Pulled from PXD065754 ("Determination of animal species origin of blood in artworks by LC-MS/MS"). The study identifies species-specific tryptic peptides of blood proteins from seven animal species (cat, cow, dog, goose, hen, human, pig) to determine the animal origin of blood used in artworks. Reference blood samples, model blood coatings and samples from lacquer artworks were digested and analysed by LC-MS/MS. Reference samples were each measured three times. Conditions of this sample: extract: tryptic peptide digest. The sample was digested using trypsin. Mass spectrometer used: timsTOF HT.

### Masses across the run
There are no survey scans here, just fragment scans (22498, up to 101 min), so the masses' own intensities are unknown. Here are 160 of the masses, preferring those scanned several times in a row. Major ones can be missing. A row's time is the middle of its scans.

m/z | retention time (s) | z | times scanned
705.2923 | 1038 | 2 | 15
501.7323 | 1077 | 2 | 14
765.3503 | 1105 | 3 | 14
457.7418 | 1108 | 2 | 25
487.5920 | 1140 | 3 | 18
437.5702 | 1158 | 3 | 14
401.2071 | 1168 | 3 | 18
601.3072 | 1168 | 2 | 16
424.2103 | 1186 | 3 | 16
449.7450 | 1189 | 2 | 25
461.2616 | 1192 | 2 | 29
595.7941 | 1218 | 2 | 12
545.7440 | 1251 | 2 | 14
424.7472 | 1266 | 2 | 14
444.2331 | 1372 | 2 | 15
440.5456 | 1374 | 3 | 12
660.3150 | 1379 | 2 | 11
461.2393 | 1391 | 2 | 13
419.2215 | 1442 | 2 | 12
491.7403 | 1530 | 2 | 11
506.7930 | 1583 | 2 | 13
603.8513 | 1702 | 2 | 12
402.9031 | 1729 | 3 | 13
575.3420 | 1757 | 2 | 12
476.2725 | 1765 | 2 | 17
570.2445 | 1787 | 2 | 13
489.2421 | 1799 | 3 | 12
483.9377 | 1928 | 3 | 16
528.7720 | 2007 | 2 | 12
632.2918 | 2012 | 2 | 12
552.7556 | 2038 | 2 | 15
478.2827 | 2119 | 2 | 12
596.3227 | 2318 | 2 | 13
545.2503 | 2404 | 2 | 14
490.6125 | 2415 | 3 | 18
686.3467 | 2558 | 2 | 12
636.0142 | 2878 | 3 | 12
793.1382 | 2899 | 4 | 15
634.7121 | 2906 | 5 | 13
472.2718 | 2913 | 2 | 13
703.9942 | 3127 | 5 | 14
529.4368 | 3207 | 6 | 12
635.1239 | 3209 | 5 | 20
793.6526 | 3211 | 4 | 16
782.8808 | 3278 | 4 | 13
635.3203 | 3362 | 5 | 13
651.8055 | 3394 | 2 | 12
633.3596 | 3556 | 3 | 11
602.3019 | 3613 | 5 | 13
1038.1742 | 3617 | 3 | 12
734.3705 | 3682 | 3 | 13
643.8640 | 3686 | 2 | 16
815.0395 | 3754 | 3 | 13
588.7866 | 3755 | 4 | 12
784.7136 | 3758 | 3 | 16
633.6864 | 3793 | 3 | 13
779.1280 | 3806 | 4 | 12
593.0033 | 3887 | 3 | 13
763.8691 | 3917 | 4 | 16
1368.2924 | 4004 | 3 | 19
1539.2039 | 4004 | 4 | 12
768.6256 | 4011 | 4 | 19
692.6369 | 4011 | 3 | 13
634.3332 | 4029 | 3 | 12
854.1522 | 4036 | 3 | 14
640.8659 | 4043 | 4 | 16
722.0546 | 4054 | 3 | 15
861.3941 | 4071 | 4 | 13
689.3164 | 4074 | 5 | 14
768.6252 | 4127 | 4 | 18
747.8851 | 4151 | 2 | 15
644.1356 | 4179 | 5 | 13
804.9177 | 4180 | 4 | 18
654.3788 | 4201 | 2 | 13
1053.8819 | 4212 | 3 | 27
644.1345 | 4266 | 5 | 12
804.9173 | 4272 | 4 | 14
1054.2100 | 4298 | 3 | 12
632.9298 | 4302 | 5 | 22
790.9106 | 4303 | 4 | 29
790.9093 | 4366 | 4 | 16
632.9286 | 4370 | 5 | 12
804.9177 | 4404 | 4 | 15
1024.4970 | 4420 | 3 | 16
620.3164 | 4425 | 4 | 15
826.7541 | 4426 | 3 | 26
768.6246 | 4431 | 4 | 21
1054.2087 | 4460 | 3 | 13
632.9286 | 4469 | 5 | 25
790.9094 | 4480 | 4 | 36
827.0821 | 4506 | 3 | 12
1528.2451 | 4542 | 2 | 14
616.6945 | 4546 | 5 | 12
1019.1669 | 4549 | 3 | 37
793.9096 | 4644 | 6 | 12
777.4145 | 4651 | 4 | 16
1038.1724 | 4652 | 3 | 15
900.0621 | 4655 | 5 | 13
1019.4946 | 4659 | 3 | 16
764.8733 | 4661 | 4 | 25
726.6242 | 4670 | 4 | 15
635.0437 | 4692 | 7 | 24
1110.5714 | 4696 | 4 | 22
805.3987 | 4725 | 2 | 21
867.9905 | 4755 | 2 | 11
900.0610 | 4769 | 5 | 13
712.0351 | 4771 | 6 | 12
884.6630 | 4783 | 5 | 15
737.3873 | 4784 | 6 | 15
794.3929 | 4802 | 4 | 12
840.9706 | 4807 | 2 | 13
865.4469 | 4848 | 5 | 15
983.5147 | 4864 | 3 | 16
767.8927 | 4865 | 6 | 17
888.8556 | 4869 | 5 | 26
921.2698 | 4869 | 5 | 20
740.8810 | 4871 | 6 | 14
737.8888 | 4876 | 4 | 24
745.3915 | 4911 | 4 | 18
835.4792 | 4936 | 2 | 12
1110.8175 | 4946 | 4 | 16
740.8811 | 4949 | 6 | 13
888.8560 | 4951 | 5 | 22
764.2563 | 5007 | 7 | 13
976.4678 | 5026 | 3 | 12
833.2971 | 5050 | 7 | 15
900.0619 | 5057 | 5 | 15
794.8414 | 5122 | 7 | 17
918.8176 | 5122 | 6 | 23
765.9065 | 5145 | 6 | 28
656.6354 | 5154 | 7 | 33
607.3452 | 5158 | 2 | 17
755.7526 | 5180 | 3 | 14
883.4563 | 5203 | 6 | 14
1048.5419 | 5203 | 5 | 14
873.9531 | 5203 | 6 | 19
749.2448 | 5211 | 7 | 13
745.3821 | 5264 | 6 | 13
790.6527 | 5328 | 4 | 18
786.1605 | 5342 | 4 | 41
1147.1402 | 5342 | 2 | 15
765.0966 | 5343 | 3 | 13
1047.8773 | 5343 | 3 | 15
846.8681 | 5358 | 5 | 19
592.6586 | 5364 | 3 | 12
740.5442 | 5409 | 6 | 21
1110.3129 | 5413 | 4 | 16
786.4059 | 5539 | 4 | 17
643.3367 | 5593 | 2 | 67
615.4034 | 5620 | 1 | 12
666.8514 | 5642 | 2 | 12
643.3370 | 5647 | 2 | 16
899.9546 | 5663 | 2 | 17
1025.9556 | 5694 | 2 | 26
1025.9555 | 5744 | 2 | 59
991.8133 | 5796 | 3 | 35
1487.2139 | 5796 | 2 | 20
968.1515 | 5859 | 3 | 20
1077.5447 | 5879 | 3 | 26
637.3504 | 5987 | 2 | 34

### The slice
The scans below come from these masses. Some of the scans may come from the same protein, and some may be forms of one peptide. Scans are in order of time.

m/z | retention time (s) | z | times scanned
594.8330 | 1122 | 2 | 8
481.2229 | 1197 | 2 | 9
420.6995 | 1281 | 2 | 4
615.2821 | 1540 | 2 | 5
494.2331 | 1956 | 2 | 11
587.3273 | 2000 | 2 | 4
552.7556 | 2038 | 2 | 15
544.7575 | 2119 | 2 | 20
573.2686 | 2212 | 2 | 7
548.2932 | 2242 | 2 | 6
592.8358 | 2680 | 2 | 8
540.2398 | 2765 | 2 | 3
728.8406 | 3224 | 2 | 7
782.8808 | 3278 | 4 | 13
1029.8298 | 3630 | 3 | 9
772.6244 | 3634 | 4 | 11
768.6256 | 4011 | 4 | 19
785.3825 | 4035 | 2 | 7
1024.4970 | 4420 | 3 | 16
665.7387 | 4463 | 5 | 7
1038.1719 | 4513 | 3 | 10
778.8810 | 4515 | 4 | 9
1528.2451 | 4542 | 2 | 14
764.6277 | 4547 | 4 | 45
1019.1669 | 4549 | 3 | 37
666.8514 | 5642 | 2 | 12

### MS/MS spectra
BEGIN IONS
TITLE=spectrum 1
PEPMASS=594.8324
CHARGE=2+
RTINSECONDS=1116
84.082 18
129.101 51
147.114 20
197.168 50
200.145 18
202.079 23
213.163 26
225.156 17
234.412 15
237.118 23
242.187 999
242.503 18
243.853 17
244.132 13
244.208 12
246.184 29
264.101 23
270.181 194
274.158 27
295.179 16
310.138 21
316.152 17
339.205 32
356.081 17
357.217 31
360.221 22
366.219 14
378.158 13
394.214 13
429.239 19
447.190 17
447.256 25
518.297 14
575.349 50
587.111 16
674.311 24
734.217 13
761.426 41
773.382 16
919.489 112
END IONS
Likeliest peptide: (+57.02)-VLSAADKSNVK
Assignment confidence: likely
Could also be: none close
From: Hemoglobin subunit alpha (HBA, P07405) (or a close relative), if the peptide is right
Ion assignments: [(242.187, "a2"), (270.181, "b2"), (919.489, "y9"), (129.101, "a1"), (575.349, "y5"), (761.426, "y7"), (339.205, "b3-H2O"), (357.217, "b3"), (246.184, "y2"), (447.256, "y4"), (360.221, "y3"), (147.114, "y1"), (429.239, "y4-H2O"), (84.082, "immonium K-NH3"), (244.132, "DK internal")]

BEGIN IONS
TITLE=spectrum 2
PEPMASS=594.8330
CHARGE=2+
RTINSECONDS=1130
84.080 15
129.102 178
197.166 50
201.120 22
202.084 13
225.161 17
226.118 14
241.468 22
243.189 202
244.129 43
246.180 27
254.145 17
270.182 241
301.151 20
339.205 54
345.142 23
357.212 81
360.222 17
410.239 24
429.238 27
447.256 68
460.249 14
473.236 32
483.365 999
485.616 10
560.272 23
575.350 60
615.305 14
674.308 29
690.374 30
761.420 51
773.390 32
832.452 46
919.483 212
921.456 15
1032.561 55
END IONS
Likeliest peptide: (+57.02)-VLSAADKSNVK
Assignment confidence: probable
Could also be: none close
From: Hemoglobin subunit alpha (HBA, P07405) (or a close relative)
Ion assignments: [(270.182, "b2"), (919.483, "y9"), (129.102, "a1"), (357.212, "b3"), (447.256, "y4"), (575.350, "y5"), (1032.561, "y10"), (339.205, "b3-H2O"), (761.420, "y7"), (832.452, "y8"), (244.129, "DK internal"), (690.374, "y6"), (429.238, "y4-H2O"), (246.180, "y2"), (410.239, "b4-H2O"), (345.142, "SAAD internal"), (301.151, "SNV internal"), (360.222, "y3"), (84.080, "immonium K-NH3"), (460.249, "y9²⁺"), (202.084, "SN internal")]

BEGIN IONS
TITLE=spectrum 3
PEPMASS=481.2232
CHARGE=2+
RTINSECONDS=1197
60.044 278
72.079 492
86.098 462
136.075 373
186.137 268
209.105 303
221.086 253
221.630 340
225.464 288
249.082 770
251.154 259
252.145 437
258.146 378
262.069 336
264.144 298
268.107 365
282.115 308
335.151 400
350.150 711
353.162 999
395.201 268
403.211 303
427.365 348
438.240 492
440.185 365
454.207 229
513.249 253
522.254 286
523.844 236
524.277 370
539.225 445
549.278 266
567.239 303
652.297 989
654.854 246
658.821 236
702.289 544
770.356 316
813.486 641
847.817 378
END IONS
Likeliest peptide: IGSHAGEYGA
Assignment confidence: unlikely
Could also be: none close
From: Hemoglobin subunit alpha (HBA, P07405) (or a close relative), if the peptide is right
Ion assignments: [(652.297, "b7"), (86.098, "immonium L/I"), (258.146, "b3"), (136.075, "immonium Y"), (567.239, "y6"), (60.044, "immonium S"), (395.201, "b4")]

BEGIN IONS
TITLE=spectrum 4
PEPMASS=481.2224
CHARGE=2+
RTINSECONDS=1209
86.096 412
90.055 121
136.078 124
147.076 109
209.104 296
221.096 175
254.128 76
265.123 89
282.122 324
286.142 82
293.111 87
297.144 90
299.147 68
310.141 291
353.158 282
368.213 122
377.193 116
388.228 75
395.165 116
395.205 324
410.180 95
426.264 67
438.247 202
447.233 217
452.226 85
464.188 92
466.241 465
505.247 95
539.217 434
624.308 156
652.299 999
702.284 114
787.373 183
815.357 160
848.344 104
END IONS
Likeliest peptide: IGSHAGEYGA
Assignment confidence: confident
Could also be: none close
From: Hemoglobin subunit alpha (HBA, P07405) (or a close relative)
Ion assignments: [(652.299, "b7"), (466.241, "b5"), (86.096, "immonium L/I"), (395.205, "b4"), (209.104, "HA internal"), (310.141, "y3"), (353.158, "GSHA internal"), (438.247, "a5"), (787.373, "a8"), (815.357, "b8"), (624.308, "a7"), (136.078, "immonium Y"), (90.055, "y1"), (395.165, "HAGE internal"), (377.193, "b4-H2O"), (147.076, "y2"), (848.344, "y9"), (505.247, "b6-H2O"), (293.111, "EY internal")]

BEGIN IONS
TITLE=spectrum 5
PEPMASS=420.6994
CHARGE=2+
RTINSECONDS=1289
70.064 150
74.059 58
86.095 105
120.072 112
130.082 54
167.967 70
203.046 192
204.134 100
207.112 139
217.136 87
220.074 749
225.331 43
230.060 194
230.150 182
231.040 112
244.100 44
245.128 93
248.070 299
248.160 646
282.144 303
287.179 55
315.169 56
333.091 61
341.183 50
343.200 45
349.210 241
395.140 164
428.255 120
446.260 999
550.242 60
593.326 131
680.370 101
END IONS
Likeliest peptide: C(+57.02)SFPTTK
Assignment confidence: confident
Could also be: none close
From: Hemoglobin subunit alpha (HBA, P07405) (or a close relative)
Ion assignments: [(446.260, "y4"), (220.074, "a2"), (248.160, "y2"), (248.070, "b2"), (349.210, "y3"), (230.060, "b2-H2O"), (230.150, "y2-H2O"), (395.140, "b3"), (70.064, "immonium P"), (593.326, "y5"), (428.255, "y4-H2O"), (680.370, "y6"), (245.128, "FP internal"), (74.059, "immonium T")]

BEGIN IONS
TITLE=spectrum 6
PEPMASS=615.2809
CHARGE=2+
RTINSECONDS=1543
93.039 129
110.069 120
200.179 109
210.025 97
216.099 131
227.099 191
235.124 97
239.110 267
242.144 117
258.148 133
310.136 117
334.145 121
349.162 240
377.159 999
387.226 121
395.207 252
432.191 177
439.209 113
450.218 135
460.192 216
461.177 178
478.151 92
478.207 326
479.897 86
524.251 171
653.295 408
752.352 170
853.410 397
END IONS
Likeliest peptide: (-17.03)-QQHTVEEYGR
Assignment confidence: confident
Could also be: none close
From: Spectrin beta chain (SPTB, A0ABI8ABE0)
Ion assignments: [(377.159, "b3"), (653.295, "y5"), (853.410, "y7"), (478.207, "b4"), (395.207, "y3"), (349.162, "a3"), (460.192, "b4-H2O"), (461.177, "b4-NH3"), (524.251, "y4"), (752.352, "y6"), (110.069, "immonium H")]

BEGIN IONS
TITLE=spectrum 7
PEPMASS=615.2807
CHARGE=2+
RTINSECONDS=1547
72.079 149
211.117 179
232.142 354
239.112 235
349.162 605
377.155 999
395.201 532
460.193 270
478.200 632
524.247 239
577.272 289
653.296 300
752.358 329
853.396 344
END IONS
The same precursor as scan 6 and at about the same time. Recurring here: that scan's b3, b4, y3, y4, y5, y6 and y7.
Likeliest peptide: (-17.03)-QQHTVEEYGR
Assignment confidence: confident
Could also be: none close
From: Spectrin beta chain (SPTB, A0ABI8ABE0)
Ion assignments: [(377.155, "b3"), (478.200, "b4"), (349.162, "a3"), (395.201, "y3"), (232.142, "y2"), (853.396, "y7"), (752.358, "y6"), (653.296, "y5"), (577.272, "b5"), (460.193, "b4-H2O"), (524.247, "y4"), (239.112, "HT internal"), (211.117, "HT-CO internal"), (72.079, "immonium V")]

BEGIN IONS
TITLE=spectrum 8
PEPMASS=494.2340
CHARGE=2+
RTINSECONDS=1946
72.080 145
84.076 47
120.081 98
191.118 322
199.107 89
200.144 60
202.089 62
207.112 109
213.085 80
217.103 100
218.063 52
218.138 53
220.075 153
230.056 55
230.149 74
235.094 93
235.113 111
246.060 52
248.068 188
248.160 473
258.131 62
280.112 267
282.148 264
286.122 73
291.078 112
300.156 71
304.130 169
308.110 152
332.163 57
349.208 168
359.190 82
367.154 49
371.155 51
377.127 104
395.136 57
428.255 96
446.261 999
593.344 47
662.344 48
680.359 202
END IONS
Compared with scan 5, this peptide measures about 147.07 Da heavier. Shared peaks include scan 5's y2, y3, y4 and y6. Moved by the same mass: scan 5's b2 to 395.136 (b3 here).
Likeliest peptide: FC(+57.02)SFPTTK
Assignment confidence: confident
Could also be: none close
From: Hemoglobin subunit alpha (HBA, P07405) (or a close relative)
Ion assignments: [(446.261, "y4"), (248.160, "y2"), (280.112, "a2"), (680.359, "y6"), (248.068, "C(+57.02)S internal"), (349.208, "y3"), (220.075, "C(+57.02)S-CO internal"), (308.110, "b2"), (377.127, "b3-H2O"), (120.081, "immonium F"), (428.255, "y4-H2O"), (199.107, "PT internal"), (230.149, "y2-H2O"), (300.156, "PTT internal"), (332.163, "SFP internal"), (395.136, "b3"), (662.344, "y6-H2O")]

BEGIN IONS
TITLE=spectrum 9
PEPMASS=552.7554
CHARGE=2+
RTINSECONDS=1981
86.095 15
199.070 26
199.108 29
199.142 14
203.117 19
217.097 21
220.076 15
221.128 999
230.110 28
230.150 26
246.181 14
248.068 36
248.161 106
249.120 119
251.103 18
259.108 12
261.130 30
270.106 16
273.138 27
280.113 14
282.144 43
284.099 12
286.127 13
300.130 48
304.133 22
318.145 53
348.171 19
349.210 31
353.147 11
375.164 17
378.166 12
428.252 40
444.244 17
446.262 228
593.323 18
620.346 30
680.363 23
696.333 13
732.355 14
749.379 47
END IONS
Likeliest peptide: none found

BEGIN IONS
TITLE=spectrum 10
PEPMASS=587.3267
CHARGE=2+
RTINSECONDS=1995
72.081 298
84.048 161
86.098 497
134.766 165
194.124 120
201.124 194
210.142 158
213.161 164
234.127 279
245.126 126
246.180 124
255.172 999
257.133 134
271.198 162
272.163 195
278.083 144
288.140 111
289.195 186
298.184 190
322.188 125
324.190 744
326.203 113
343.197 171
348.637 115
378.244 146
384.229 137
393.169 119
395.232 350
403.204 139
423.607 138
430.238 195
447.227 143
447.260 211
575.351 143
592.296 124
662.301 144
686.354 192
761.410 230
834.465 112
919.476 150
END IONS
Compared with scan 2, the neutral mass is about 15.01 Da lighter. Recurring here: that scan's y2, y4, y5, y7 and y9. Shifted by that mass: scan 2's b2 to 255.172.
Likeliest peptide: (+42.01)-VLSAADKSNVK
Assignment confidence: confident
Could also be: none close
From: Hemoglobin subunit alpha (HBA, P07405) (or a close relative)
Ion assignments: [(255.172, "b2"), (324.190, "b3-H2O"), (86.098, "immonium L/I"), (395.232, "b4-H2O"), (72.081, "immonium V"), (761.410, "y7"), (447.260, "y4"), (201.124, "LS internal"), (343.197, "y3-NH3"), (919.476, "y9"), (575.351, "y5"), (246.180, "y2")]

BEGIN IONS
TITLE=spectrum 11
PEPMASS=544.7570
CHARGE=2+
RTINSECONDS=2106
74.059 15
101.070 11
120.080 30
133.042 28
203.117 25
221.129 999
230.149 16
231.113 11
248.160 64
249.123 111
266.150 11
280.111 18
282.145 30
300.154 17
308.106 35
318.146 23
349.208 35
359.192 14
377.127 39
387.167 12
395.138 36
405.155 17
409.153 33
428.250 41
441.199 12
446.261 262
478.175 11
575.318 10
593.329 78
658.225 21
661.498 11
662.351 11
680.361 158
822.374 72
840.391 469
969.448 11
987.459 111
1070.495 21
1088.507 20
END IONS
Relative to scan 8, the neutral mass is about 101.05 Da heavier. The peaks in common include scan 8's y2, y3, y4 and y6. Moved by the same mass: that scan's b2 to 409.153 (b3 here).
Likeliest peptide: TFC(+57.02)SFPTTK
Assignment confidence: confident
Could also be: none close
From: Hemoglobin subunit alpha (HBA, P07405) (or a close relative)
Ion assignments: [(221.129, "a2"), (840.391, "y7"), (446.261, "y4"), (680.361, "y6"), (249.123, "b2"), (987.459, "y8"), (593.329, "y5"), (822.374, "y7-H2O"), (248.160, "y2"), (428.250, "y4-H2O"), (377.127, "FC(+57.02)S-H2O internal"), (395.138, "FC(+57.02)S internal"), (308.106, "FC(+57.02) internal"), (349.208, "y3"), (409.153, "b3"), (120.080, "immonium F"), (282.145, "PTT-H2O internal"), (133.042, "immonium C(cam)"), (1088.507, "precursor"), (280.111, "FC(+57.02)-CO internal"), (300.154, "PTT internal"), (230.149, "y2-H2O"), (74.059, "a1"), (478.175, "b4-H2O"), (969.448, "y8-H2O"), (662.351, "y6-H2O"), (231.113, "b2-H2O"), (575.318, "y5-H2O")]

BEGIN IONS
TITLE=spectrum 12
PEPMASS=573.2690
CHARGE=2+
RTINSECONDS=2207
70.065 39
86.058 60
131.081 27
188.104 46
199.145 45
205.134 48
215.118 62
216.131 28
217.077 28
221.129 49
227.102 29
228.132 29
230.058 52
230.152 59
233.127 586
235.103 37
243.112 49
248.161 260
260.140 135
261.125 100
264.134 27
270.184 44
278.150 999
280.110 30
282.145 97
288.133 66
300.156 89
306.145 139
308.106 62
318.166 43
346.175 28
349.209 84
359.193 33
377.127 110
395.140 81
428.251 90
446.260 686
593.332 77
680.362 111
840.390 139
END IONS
Relative to scan 11, this peptide measures about 57.02 Da heavier. Recurring here: scan 11's y2, y3, y4, y5, y6 and y7. Shifted by that mass: that scan's b2 to 306.145.
Likeliest peptide: (+57.02)-TFC(+57.02)SFPTTK
Assignment confidence: likely
Could also be: none close
From: Hemoglobin subunit alpha (HBA, P07405) (or a close relative), if the peptide is right
Ion assignments: [(278.150, "a2"), (446.260, "y4"), (248.161, "y2"), (306.145, "b2"), (840.390, "y7"), (680.362, "y6"), (377.127, "FC(+57.02)S-H2O internal"), (282.145, "PTT-H2O internal"), (428.251, "y4-H2O"), (300.156, "PTT internal"), (349.209, "y3"), (395.140, "FC(+57.02)S internal"), (593.332, "y5"), (288.133, "b2-H2O"), (215.118, "y4-NH3²⁺"), (308.106, "FC(+57.02) internal"), (230.152, "y2-H2O"), (70.065, "immonium P"), (280.110, "FC(+57.02)-CO internal"), (346.175, "FPT internal"), (131.081, "a1")]

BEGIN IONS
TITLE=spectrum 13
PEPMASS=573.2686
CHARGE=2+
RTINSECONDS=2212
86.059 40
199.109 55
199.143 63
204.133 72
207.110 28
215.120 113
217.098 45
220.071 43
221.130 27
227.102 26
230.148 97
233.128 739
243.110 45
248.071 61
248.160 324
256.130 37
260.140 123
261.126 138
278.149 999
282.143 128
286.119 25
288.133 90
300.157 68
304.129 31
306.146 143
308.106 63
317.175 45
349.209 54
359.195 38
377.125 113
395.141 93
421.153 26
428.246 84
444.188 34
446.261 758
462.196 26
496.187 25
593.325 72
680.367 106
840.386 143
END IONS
Compared with scan 11, the neutral mass is about 57.02 Da heavier. The peaks in common include scan 11's y2, y3, y4, y5, y6 and y7. Shifted by that mass: scan 11's b2 to 306.146.
Likeliest peptide: (+57.02)-TFC(+57.02)SFPTTK
Assignment confidence: likely
Could also be: none close
From: Hemoglobin subunit alpha (HBA, P07405) (or a close relative), if the peptide is right
Ion assignments: [(278.149, "a2"), (446.261, "y4"), (248.160, "y2"), (840.386, "y7"), (306.146, "b2"), (282.143, "PTT-H2O internal"), (215.120, "y4-NH3²⁺"), (377.125, "FC(+57.02)S-H2O internal"), (680.367, "y6"), (230.148, "y2-H2O"), (395.141, "FC(+57.02)S internal"), (288.133, "b2-H2O"), (428.246, "y4-H2O"), (593.325, "y5"), (300.157, "PTT internal"), (308.106, "FC(+57.02) internal"), (248.071, "C(+57.02)S internal"), (199.109, "PT internal"), (349.209, "y3")]

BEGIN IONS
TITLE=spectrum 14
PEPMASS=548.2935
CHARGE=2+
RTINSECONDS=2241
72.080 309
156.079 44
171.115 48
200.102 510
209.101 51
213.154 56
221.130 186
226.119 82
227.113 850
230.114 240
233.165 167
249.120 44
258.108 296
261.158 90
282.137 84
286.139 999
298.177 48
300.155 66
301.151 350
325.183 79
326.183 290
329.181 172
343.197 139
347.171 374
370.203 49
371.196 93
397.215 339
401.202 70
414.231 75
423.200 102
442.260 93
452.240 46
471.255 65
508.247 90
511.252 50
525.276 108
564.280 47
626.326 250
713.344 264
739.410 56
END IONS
Likeliest peptide: VADALTQAVAH
Assignment confidence: confident
Could also be: none close
From: Hemoglobin subunit alpha (HBA, P07405) (or a close relative)
Ion assignments: [(286.139, "b3"), (227.113, "y2"), (200.102, "QA internal"), (301.151, "TQA internal"), (397.215, "y4"), (72.080, "immonium V"), (258.108, "ADA internal"), (326.183, "y3"), (626.326, "y6"), (230.114, "TQ internal"), (343.197, "LTQ internal"), (525.276, "y5"), (508.247, "y5-NH3"), (414.231, "ALTQ internal"), (401.202, "DALT internal"), (300.155, "DAL internal"), (739.410, "y7"), (370.203, "y7²⁺"), (171.115, "b2"), (156.079, "y1")]

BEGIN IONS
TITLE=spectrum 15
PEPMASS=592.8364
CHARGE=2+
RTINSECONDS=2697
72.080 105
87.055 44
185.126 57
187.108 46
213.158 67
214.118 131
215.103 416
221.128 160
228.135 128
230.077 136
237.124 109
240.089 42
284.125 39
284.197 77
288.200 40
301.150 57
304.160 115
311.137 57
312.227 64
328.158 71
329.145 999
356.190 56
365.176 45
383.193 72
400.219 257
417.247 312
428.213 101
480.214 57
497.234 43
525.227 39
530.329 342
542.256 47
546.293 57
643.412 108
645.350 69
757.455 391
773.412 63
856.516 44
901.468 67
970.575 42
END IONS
Likeliest peptide: VDNVNIIIER
Assignment confidence: confident
Could also be: none close
From: Spectrin beta chain (SPTB, A0ABI8ABE0)
Ion assignments: [(329.145, "b3"), (215.103, "b2"), (757.455, "y6"), (530.329, "y4"), (417.247, "y3"), (400.219, "y3-NH3"), (230.077, "DN internal"), (214.118, "NV internal"), (228.135, "NI internal"), (304.160, "y2"), (643.412, "y5"), (72.080, "immonium V"), (428.213, "b4"), (328.158, "NVN internal"), (301.150, "a3"), (311.137, "b3-H2O"), (542.256, "b5"), (187.108, "a2"), (87.055, "immonium N"), (856.516, "y7"), (970.575, "y8"), (525.227, "b5-NH3")]

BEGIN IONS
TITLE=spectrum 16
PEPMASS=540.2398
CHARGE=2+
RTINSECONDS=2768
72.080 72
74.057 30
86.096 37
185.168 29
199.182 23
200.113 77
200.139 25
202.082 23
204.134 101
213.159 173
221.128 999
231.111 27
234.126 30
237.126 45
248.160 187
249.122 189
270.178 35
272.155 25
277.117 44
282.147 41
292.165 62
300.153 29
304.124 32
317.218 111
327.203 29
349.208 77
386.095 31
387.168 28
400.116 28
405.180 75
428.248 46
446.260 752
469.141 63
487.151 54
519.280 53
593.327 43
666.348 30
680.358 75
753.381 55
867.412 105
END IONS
Against scan 11, this peptide measures about 9.03 Da lighter. Shared peaks include that scan's b2, y2, y3, y4, y5 and y6. Shifted by that mass: that scan's b3 to 400.116.
Likeliest peptide: TFC(+47.98)SFPTTK
Assignment confidence: probable
Could also be: none close
From: Hemoglobin subunit alpha (HBA, P07405) (or a close relative)
Ion assignments: [(221.128, "a2"), (446.260, "y4"), (249.122, "b2"), (248.160, "y2"), (349.208, "y3"), (680.358, "y6"), (469.141, "b4-H2O"), (487.151, "b4"), (428.248, "y4-H2O"), (593.327, "y5"), (300.153, "PTT internal"), (400.116, "b3"), (231.111, "b2-H2O")]

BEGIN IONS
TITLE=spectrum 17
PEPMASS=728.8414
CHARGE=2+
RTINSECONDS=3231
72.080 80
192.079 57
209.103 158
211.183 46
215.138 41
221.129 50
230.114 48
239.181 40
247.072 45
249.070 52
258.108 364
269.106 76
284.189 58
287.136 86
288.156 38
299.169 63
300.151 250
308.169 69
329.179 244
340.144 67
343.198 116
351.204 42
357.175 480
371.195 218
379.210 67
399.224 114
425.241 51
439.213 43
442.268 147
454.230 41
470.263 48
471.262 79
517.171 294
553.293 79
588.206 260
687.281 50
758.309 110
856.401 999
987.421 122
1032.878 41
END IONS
Compared with scan 14, this peptide measures about 361.10 Da heavier. Shifted by that mass: that scan's y1 to 517.171 (y4 here), y2 to 588.206 (y5 here), y3 to 687.281 (y6 here), y4 to 758.309 (y7 here), y6 to 987.421 (y9 here).
Likeliest peptide: VADALTQAVAHMDD
Assignment confidence: confident
Could also be: none close
From: Hemoglobin subunit alpha (HBA, P07405) (or a close relative)
Ion assignments: [(357.175, "b4"), (258.108, "ADA internal"), (517.171, "y4"), (588.206, "y5"), (329.179, "a4"), (442.268, "a5"), (987.421, "y9"), (343.198, "LTQ internal"), (758.309, "y7"), (72.080, "immonium V"), (553.293, "b6-H2O"), (308.169, "VAH internal"), (340.144, "AHM internal"), (379.210, "AVAH internal"), (299.169, "QAV internal"), (249.070, "y2"), (687.281, "y6"), (470.263, "b5"), (439.213, "VAHM internal")]

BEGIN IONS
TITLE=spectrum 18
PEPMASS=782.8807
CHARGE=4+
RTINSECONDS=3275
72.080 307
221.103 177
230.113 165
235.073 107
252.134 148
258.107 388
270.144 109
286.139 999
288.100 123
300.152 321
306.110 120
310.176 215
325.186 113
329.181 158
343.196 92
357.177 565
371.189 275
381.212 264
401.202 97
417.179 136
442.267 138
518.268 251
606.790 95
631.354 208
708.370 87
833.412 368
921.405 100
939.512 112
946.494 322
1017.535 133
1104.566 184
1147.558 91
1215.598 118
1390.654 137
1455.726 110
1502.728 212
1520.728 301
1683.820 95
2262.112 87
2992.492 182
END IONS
Likeliest peptide: VADALTQAVAHM(+57.02)DDLPTAM(+15.99)SALSDLHAYK
Assignment confidence: unlikely
Could also be: VADALTQAVAH(+57.02)MDDLPTAM(+15.99)SALSDLHAYK [unlikely]; VADALTQAVAHMD(+57.02)DLPTAM(+15.99)SALSDLHAYK [unlikely]; VADALTQAVAHMDD(+57.02)LPTAM(+15.99)SALSDLHAYK [unlikely]
From: Hemoglobin subunit alpha (HBA, P07405) (or a close relative), if the peptide is right
Ion assignments (first sequence): [(286.139, "b3"), (357.177, "b4"), (258.107, "ADA internal"), (833.412, "y7"), (946.494, "y8"), (300.152, "DAL internal"), (72.080, "immonium V"), (1520.728, "y14"), (371.189, "ADAL internal"), (381.212, "y3"), (518.268, "y4"), (310.176, "y2"), (1502.728, "y14-H2O"), (631.354, "y5"), (1104.566, "y10"), (230.113, "TQ internal"), (329.181, "a4"), (252.134, "PTA-H2O internal"), (417.179, "PTAM(+15.99) internal"), (1017.535, "y9"), (288.100, "AM(+15.99)S-H2O internal"), (306.110, "AM(+15.99)S internal"), (325.186, "LTQ-H2O internal"), (270.144, "PTA internal"), (235.073, "M(+15.99)S internal"), (401.202, "DALT internal"), (343.196, "LTQ internal")]

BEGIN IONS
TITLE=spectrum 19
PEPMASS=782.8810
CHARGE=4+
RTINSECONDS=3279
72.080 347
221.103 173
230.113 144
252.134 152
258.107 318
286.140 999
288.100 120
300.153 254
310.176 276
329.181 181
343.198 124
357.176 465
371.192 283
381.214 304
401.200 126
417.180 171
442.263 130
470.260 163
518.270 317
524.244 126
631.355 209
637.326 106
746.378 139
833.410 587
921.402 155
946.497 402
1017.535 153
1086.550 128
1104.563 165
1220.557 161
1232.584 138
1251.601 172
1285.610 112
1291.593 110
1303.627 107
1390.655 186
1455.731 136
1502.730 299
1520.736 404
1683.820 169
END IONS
Likeliest peptide: VADALTQAVAHM(+57.02)DDLPTAM(+15.99)SALSDLHAYK
Assignment confidence: unlikely
Could also be: VADALTQAVAH(+57.02)MDDLPTAM(+15.99)SALSDLHAYK [unlikely]; VADALTQAVAHMD(+57.02)DLPTAM(+15.99)SALSDLHAYK [unlikely]; VADALTQAVAHMDD(+57.02)LPTAM(+15.99)SALSDLHAYK [unlikely]
From: Hemoglobin subunit alpha (HBA, P07405) (or a close relative), if the peptide is right
Ion assignments (first sequence): [(286.140, "b3"), (833.410, "y7"), (357.176, "b4"), (1520.736, "y14"), (946.497, "y8"), (72.080, "immonium V"), (258.107, "ADA internal"), (518.270, "y4"), (381.214, "y3"), (1502.730, "y14-H2O"), (371.192, "ADAL internal"), (310.176, "y2"), (300.153, "DAL internal"), (631.355, "y5"), (329.181, "a4"), (1251.601, "y11"), (417.180, "PTAM(+15.99) internal"), (1104.563, "y10"), (470.260, "b5"), (1017.535, "y9"), (230.113, "TQ internal"), (746.378, "y6"), (442.263, "a5"), (1086.550, "y10-H2O"), (401.200, "DALT internal"), (343.198, "LTQ internal")]

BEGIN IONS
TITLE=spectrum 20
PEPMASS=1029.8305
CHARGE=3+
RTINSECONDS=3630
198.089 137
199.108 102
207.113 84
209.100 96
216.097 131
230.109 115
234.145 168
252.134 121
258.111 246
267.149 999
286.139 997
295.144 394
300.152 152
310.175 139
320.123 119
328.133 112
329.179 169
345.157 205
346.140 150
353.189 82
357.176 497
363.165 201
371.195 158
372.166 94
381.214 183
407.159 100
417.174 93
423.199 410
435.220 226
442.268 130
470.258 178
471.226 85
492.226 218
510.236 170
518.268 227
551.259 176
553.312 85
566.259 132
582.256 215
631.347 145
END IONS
Likeliest peptide: VADALTQAVAHM(+15.99)DDLPTAM(+15.99)SALSDLHAYK
Assignment confidence: probable
Could also be: none close
From: Hemoglobin subunit alpha (HBA, P07405) (or a close relative)
Ion assignments: [(286.139, "b3"), (357.176, "b4"), (518.268, "y4"), (381.214, "y3"), (470.258, "b5"), (329.179, "a4"), (300.152, "DAL internal"), (631.347, "y5"), (310.175, "y2"), (442.268, "a5"), (320.123, "TAM(+15.99) internal"), (407.159, "TAM(+15.99)S internal"), (372.166, "HAY internal")]

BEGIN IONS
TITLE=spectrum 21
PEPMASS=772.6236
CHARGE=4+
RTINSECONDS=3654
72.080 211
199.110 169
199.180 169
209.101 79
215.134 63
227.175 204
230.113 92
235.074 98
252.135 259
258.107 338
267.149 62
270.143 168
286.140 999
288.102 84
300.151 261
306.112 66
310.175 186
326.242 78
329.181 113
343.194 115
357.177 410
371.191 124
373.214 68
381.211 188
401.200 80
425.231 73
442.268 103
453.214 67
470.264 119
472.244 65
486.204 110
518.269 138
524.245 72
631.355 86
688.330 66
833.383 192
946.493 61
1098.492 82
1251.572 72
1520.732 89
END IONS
Same neutral mass as scan 20, in a different charge state and at about the same time. Shared peaks include scan 20's b3, b4, b5, y2, y3, y4 and y5.
Likeliest peptide: VADALTQAVAHM(+15.99)DDLPTAM(+15.99)SALSDLHAYK
Assignment confidence: probable
Could also be: none close
From: Hemoglobin subunit alpha (HBA, P07405) (or a close relative)
Ion assignments: [(286.140, "b3"), (357.177, "b4"), (258.107, "ADA internal"), (252.135, "PTA-H2O internal"), (72.080, "immonium V"), (381.211, "y3"), (310.175, "y2"), (270.143, "PTA internal"), (518.269, "y4"), (371.191, "ADAL internal"), (470.264, "b5"), (343.194, "LTQ internal"), (329.181, "a4"), (442.268, "a5"), (235.074, "M(+15.99)S internal"), (230.113, "TQ internal"), (1520.732, "y14"), (631.355, "y5"), (288.102, "AM(+15.99)S-H2O internal"), (401.200, "DALT internal"), (209.101, "AH internal"), (306.112, "AM(+15.99)S internal"), (946.493, "y8")]

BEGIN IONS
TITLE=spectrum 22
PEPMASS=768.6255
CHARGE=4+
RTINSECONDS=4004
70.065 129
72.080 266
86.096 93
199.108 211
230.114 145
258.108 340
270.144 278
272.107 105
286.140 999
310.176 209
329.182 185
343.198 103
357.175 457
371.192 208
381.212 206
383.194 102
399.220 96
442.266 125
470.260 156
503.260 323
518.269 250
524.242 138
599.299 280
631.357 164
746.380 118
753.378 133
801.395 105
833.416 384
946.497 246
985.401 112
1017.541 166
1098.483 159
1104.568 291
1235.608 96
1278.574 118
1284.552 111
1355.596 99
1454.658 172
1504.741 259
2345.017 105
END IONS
Compared with scan 21, this peptide measures about 15.99 Da lighter. The peaks in common include that scan's b3, b4, b5, y2, y3, y4, y5 and y8. Shifted by that mass: that scan's y14 to 1504.741.
Likeliest peptide: VADALTQAVAHM(+15.99)DDLPTAMSALSDLHAYK
Assignment confidence: confident
Could also be: none close
From: Hemoglobin subunit alpha (HBA, P07405) (or a close relative)
Ion assignments: [(286.140, "b3"), (357.175, "b4"), (833.416, "y7"), (258.108, "ADA internal"), (1104.568, "y10"), (270.144, "PTA internal"), (72.080, "immonium V"), (1504.741, "y14"), (518.269, "y4"), (946.497, "y8"), (199.108, "PT internal"), (310.176, "y2"), (371.192, "ADAL internal"), (381.212, "y3"), (329.182, "a4"), (1454.658, "b14"), (1017.541, "y9"), (631.357, "y5"), (470.260, "b5"), (230.114, "TQ internal"), (753.378, "b8-NH3"), (70.065, "immonium P"), (442.266, "a5"), (746.380, "y6"), (343.198, "LTQ internal"), (1235.608, "y11"), (86.096, "immonium L/I")]

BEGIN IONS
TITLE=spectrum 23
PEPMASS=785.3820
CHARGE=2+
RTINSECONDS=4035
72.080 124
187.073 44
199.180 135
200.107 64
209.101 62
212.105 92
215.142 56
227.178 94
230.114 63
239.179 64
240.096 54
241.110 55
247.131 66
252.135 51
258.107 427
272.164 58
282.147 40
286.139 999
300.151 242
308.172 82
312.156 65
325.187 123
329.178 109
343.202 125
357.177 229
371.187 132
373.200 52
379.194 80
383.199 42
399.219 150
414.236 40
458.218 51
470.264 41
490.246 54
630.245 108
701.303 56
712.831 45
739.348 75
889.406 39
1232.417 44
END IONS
Compared with scan 17, this peptide measures about 113.08 Da heavier. The peaks in common include scan 17's b4 and b5. Moved by the same mass: that scan's y4 to 630.245 (y5 here), y5 to 701.303 (y6 here).
Likeliest peptide: VADALTQAVAHMDDL
Assignment confidence: likely
Could also be: none close
From: Hemoglobin subunit alpha (HBA, P07405) (or a close relative), if the peptide is right
Ion assignments: [(286.139, "b3"), (258.107, "ADA internal"), (357.177, "b4"), (343.202, "LTQ internal"), (72.080, "immonium V"), (325.187, "LTQ-H2O internal"), (630.245, "y5"), (308.172, "VAH internal"), (247.131, "y2"), (701.303, "y6"), (470.264, "b5"), (414.236, "ALTQ internal")]

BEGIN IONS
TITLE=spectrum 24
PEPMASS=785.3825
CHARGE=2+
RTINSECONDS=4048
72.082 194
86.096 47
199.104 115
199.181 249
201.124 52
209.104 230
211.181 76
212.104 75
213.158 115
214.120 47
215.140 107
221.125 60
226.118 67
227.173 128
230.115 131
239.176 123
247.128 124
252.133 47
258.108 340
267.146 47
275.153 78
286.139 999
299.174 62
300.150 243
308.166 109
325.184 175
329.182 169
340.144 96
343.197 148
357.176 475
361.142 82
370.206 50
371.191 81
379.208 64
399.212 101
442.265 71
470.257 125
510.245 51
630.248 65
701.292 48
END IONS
Relative to scan 17, the neutral mass is about 113.08 Da heavier. Recurring here: scan 17's b4 and b5. Moved by the same mass: scan 17's y4 to 630.248 (y5 here), y5 to 701.292 (y6 here).
Likeliest peptide: VADALTQAVAHMDDL
Assignment confidence: likely
Could also be: none close
From: Hemoglobin subunit alpha (HBA, P07405) (or a close relative), if the peptide is right
Ion assignments: [(286.139, "b3"), (357.176, "b4"), (258.108, "ADA internal"), (72.082, "immonium V"), (325.184, "LTQ-H2O internal"), (329.182, "a4"), (343.197, "LTQ internal"), (470.257, "b5"), (247.128, "y2"), (340.144, "AHM internal"), (371.191, "ADAL internal"), (442.265, "a5"), (630.248, "y5"), (379.208, "AVAH internal"), (370.206, "QAVA internal"), (701.292, "y6"), (86.096, "immonium L/I")]

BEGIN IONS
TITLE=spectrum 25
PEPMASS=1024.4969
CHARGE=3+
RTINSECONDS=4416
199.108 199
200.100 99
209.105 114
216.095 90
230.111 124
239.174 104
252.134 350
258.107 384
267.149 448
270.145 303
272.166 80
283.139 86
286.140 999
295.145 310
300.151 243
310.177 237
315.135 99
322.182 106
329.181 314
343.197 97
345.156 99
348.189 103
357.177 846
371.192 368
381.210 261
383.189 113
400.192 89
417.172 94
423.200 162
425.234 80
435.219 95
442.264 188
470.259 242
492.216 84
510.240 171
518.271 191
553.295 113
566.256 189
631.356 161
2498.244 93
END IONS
Same neutral mass as scan 22, in a different charge state, but 7 min later. A modification may sit on another residue here, which would move the fragments between the two sites. Shared peaks include that scan's b3, b4, b5, y2, y3, y4 and y5.
Likeliest peptide: VADALTQAVAHMDDLPTAM(+15.99)SALSDLHAYK
Assignment confidence: possible
Could also be: VADALTQAVAHM(+15.99)DDLPTAMSALSDLHAYK [unlikely]
From: Hemoglobin subunit alpha (HBA, P07405) (or a close relative)
Ion assignments (first sequence): [(286.140, "b3"), (357.177, "b4"), (258.107, "ADA internal"), (371.192, "ADAL internal"), (252.134, "PTA-H2O internal"), (329.181, "a4"), (270.145, "PTA internal"), (381.210, "y3"), (470.259, "b5"), (310.177, "y2"), (518.271, "y4"), (442.264, "a5"), (631.356, "y5"), (553.295, "b6-H2O"), (343.197, "LTQ internal")]

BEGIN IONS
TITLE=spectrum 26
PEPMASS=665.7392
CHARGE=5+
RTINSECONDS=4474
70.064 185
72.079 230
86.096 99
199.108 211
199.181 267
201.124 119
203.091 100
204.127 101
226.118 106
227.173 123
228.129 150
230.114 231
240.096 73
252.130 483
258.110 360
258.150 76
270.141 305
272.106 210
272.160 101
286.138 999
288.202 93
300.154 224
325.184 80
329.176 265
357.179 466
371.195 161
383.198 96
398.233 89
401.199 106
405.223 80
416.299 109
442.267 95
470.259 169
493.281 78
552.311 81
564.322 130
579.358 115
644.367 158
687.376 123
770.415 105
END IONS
Relative to scan 20, this peptide measures about 237.19 Da heavier. Shared peaks include scan 20's b3, b4 and b5.
Likeliest peptide: VADALTQAVAHMDDLPTAMSALSDLHAYKLR
Assignment confidence: probable
Could also be: none close
From: Hemoglobin subunit alpha (HBA, P07405) (or a close relative)
Ion assignments: [(286.138, "b3"), (357.179, "b4"), (258.110, "ADA internal"), (270.141, "PTA internal"), (72.079, "immonium V"), (300.154, "DAL internal"), (70.064, "immonium P"), (470.259, "b5"), (687.376, "y12²⁺"), (579.358, "y4"), (416.299, "y3"), (401.199, "DALT internal"), (272.160, "SAL internal"), (86.096, "immonium L/I"), (442.267, "y7-NH3²⁺"), (288.202, "y2")]

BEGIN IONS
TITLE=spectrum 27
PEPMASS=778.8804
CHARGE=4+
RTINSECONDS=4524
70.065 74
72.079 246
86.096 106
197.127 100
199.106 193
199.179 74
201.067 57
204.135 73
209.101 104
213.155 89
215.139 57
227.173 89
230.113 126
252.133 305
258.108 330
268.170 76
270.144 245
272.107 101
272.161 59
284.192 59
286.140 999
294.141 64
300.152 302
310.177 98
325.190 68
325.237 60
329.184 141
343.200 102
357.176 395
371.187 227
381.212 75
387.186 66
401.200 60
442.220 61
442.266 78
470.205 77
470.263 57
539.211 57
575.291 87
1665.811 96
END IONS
Likeliest peptide: VADALTQAVAHMDDLPTAMSALSDLH(+57.02)AYK
Assignment confidence: unlikely
Could also be: VADALTQAVAHMDDLPTAM(+57.02)SALSDLHAYK [unlikely]
From: Hemoglobin subunit alpha (HBA, P07405) (or a close relative), if the peptide is right
Ion assignments (first sequence): [(286.140, "b3"), (357.176, "b4"), (258.108, "ADA internal"), (252.133, "PTA-H2O internal"), (72.079, "immonium V"), (270.144, "PTA internal"), (329.184, "a4"), (86.096, "immonium L/I"), (343.200, "LTQ internal"), (310.177, "y2"), (575.291, "y4"), (442.266, "a5"), (381.212, "y3"), (70.065, "immonium P"), (387.186, "ALSD internal"), (401.200, "DALT internal"), (272.161, "SAL internal"), (470.263, "b5")]

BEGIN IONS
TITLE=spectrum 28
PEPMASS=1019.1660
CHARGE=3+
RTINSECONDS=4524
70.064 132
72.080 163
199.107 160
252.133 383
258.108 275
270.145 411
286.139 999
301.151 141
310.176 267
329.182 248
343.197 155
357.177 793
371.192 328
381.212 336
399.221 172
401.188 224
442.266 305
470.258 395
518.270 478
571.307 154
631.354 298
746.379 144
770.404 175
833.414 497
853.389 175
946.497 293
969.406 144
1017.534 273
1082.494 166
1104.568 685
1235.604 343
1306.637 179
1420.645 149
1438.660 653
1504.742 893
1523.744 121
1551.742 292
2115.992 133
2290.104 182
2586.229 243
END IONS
Relative to scan 22, this peptide measures about 16.00 Da lighter. The peaks in common include that scan's y5, y6, y7, y8, y9, y10, y11 and y14. Moved by the same mass: scan 22's b14 to 1438.660.
Likeliest peptide: VADALTQAVAHMDDLPTAMSALSDLHAYK
Assignment confidence: confident
Could also be: none close
From: Hemoglobin subunit alpha (HBA, P07405) (or a close relative)
Ion assignments: [(286.139, "b3"), (1504.742, "y14"), (357.177, "b4"), (1104.568, "y10"), (1438.660, "b14"), (833.414, "y7"), (518.270, "y4"), (270.145, "PTA internal"), (470.258, "b5"), (252.133, "PTA-H2O internal"), (1235.604, "y11"), (381.212, "y3"), (371.192, "ADAL internal"), (442.266, "a5"), (631.354, "y5"), (946.497, "y8"), (1551.742, "b15"), (258.108, "ADA internal"), (1017.534, "y9"), (310.176, "y2"), (329.182, "a4"), (2586.229, "y24"), (1306.637, "y12"), (770.404, "b8"), (72.080, "immonium V"), (199.107, "PT internal"), (343.197, "LTQ internal"), (571.307, "b6"), (1420.645, "b14-H2O"), (746.379, "y6"), (301.151, "TQA internal"), (2115.992, "y19"), (70.064, "immonium P"), (1523.744, "a15")]

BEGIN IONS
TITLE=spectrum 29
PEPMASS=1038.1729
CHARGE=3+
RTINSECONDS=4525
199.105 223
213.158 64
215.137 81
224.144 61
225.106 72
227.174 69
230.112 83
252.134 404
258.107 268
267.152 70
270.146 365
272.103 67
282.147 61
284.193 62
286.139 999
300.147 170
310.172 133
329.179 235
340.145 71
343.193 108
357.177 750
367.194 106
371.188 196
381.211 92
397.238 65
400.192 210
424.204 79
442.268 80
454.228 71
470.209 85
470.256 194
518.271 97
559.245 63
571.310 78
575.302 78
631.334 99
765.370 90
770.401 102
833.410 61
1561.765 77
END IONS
Likeliest peptide: VADALTQAVAHMDDLPTAM(+57.02)SALSDLHAYK
Assignment confidence: unlikely
Could also be: none close
From: Hemoglobin subunit alpha (HBA, P07405) (or a close relative), if the peptide is right
Ion assignments: [(286.139, "b3"), (357.177, "b4"), (252.134, "PTA-H2O internal"), (270.146, "PTA internal"), (258.107, "ADA internal"), (329.179, "a4"), (371.188, "ADAL internal"), (470.256, "b5"), (310.172, "y2"), (770.401, "b8"), (518.271, "y4"), (381.211, "y3"), (230.112, "TQ internal"), (215.137, "LT internal"), (442.268, "a5"), (571.310, "b6"), (1561.765, "y14"), (340.145, "AHM internal"), (833.410, "y7")]

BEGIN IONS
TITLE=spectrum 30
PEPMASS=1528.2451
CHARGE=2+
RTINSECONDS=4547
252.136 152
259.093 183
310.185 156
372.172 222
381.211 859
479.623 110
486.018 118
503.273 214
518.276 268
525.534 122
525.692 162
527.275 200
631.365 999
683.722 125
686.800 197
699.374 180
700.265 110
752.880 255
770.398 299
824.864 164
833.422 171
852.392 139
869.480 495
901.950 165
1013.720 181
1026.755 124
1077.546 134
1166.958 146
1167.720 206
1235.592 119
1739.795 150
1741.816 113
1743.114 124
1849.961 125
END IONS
Same neutral mass as scan 28, in a different charge state and at about the same time. Shared peaks include scan 28's b8, y3, y4, y5, y7 and y11.
Likeliest peptide: VADALTQAVAHMDDLPTAMSALSDLHAYK
Assignment confidence: probable
Could also be: none close
From: Hemoglobin subunit alpha (HBA, P07405) (or a close relative)
Ion assignments: [(631.365, "y5"), (381.211, "y3"), (869.480, "b9"), (770.398, "b8"), (518.276, "y4"), (752.880, "y14²⁺"), (372.172, "HAY internal"), (699.374, "b7"), (833.422, "y7"), (901.950, "b18-H2O²⁺"), (1235.592, "y11")]

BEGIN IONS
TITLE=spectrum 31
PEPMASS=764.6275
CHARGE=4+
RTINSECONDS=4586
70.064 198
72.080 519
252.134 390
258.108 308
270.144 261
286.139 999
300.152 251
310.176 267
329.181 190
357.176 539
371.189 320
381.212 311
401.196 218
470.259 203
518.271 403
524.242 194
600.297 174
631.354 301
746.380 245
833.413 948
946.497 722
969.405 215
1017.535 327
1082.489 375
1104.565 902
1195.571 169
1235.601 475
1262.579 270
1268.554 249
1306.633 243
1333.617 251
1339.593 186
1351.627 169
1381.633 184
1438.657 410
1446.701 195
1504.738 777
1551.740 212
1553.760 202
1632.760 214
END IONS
Same neutral mass as scan 28, in a different charge state. The peaks in common include scan 28's y6, y7, y8, y9, y10, y11, y12 and y14.
Likeliest peptide: VADALTQAVAHMDDLPTAMSALSDLHAYK
Assignment confidence: confident
Could also be: none close
From: Hemoglobin subunit alpha (HBA, P07405) (or a close relative)
Ion assignments: [(286.139, "b3"), (833.413, "y7"), (1104.565, "y10"), (1504.738, "y14"), (946.497, "y8"), (357.176, "b4"), (72.080, "immonium V"), (1235.601, "y11"), (1438.657, "b14"), (518.271, "y4"), (252.134, "PTA-H2O internal"), (1017.535, "y9"), (371.189, "ADAL internal"), (381.212, "y3"), (258.108, "ADA internal"), (631.354, "y5"), (310.176, "y2"), (270.144, "PTA internal"), (300.152, "DAL internal"), (746.380, "y6"), (1306.633, "y12"), (1551.740, "b15"), (470.259, "b5"), (70.064, "immonium P"), (329.181, "a4")]

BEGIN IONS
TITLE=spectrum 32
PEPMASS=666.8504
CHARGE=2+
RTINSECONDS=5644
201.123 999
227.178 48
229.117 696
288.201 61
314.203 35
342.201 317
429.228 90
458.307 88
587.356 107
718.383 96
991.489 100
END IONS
Likeliest peptide: DLLSWMEGIIR
Assignment confidence: confident
Could also be: none close
From: Spectrin beta chain (SPTB, A0ABI8ABE0)
Ion assignments: [(201.123, "a2"), (229.117, "b2"), (342.201, "b3"), (587.356, "y5"), (991.489, "y8"), (718.383, "y6"), (429.228, "b4"), (458.307, "y4"), (288.201, "y2"), (314.203, "a3")]

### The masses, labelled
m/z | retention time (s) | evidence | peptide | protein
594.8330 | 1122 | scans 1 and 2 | (+57.02)-VLSAADKSNVK | HBA (or a close relative)
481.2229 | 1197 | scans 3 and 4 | IGSHAGEYGA | HBA (or a close relative)
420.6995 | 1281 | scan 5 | C(+57.02)SFPTTK | HBA (or a close relative)
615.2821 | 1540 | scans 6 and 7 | (-17.03)-QQHTVEEYGR | SPTB
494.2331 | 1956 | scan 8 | FC(+57.02)SFPTTK | HBA (or a close relative)
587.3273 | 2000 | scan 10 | (+42.01)-VLSAADKSNVK | HBA (or a close relative)
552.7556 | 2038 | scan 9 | unassigned | -
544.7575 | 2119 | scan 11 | TFC(+57.02)SFPTTK | HBA (or a close relative)
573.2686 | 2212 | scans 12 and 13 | (+57.02)-TFC(+57.02)SFPTTK (uncertain) | HBA (or a close relative), if the peptide is right
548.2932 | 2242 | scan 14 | VADALTQAVAH | HBA (or a close relative)
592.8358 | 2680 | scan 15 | VDNVNIIIER | SPTB
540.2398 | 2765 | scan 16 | TFC(+47.98)SFPTTK | HBA (or a close relative)
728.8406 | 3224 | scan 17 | VADALTQAVAHMDD | HBA (or a close relative)
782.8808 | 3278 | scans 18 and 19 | VADALTQAVAHM(+57.02)DDLPTAM(+15.99)SALSDLHAYK (only a guess) | HBA (or a close relative), if the peptide is right
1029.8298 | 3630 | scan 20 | VADALTQAVAHM(+15.99)DDLPTAM(+15.99)SALSDLHAYK | HBA (or a close relative)
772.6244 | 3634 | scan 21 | VADALTQAVAHM(+15.99)DDLPTAM(+15.99)SALSDLHAYK | HBA (or a close relative)
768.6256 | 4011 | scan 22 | VADALTQAVAHM(+15.99)DDLPTAMSALSDLHAYK | HBA (or a close relative)
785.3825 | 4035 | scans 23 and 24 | VADALTQAVAHMDDL (uncertain) | HBA (or a close relative), if the peptide is right
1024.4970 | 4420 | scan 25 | VADALTQAVAHMDDLPTAM(+15.99)SALSDLHAYK (site uncertain) | HBA (or a close relative)
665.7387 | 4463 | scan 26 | VADALTQAVAHMDDLPTAMSALSDLHAYKLR | HBA (or a close relative)
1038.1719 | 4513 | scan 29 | VADALTQAVAHMDDLPTAM(+57.02)SALSDLHAYK (only a guess) | HBA (or a close relative), if the peptide is right
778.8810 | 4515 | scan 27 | VADALTQAVAHMDDLPTAMSALSDLH(+57.02)AYK (only a guess) | HBA (or a close relative), if the peptide is right
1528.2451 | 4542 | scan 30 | VADALTQAVAHMDDLPTAMSALSDLHAYK | HBA (or a close relative)
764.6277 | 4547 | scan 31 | VADALTQAVAHMDDLPTAMSALSDLHAYK | HBA (or a close relative)
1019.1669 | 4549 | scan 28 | VADALTQAVAHMDDLPTAMSALSDLHAYK | HBA (or a close relative)
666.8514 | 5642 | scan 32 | DLLSWMEGIIR | SPTB

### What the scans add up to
- Scans 2, 4, 5, 8, 10, 11, 14, 16, 17, 20, 21, 22, 25, 26, 28, 30 and 31: 9 peptides of Hemoglobin subunit alpha (HBA, P07405). These scans cover residues 1-11, 17-26, 32-40 and 62-92 of its 141 residues. Scans 1, 3, 12, 13, 18, 19, 23, 24, 27 and 29 may belong here too.
- Scans 6, 7, 15 and 32: 3 peptides of Spectrin beta chain (SPTB, A0ABI8ABE0). These scans cover residues 1629-1638, 1747-1756 and 1914-1924 of its 2326 residues.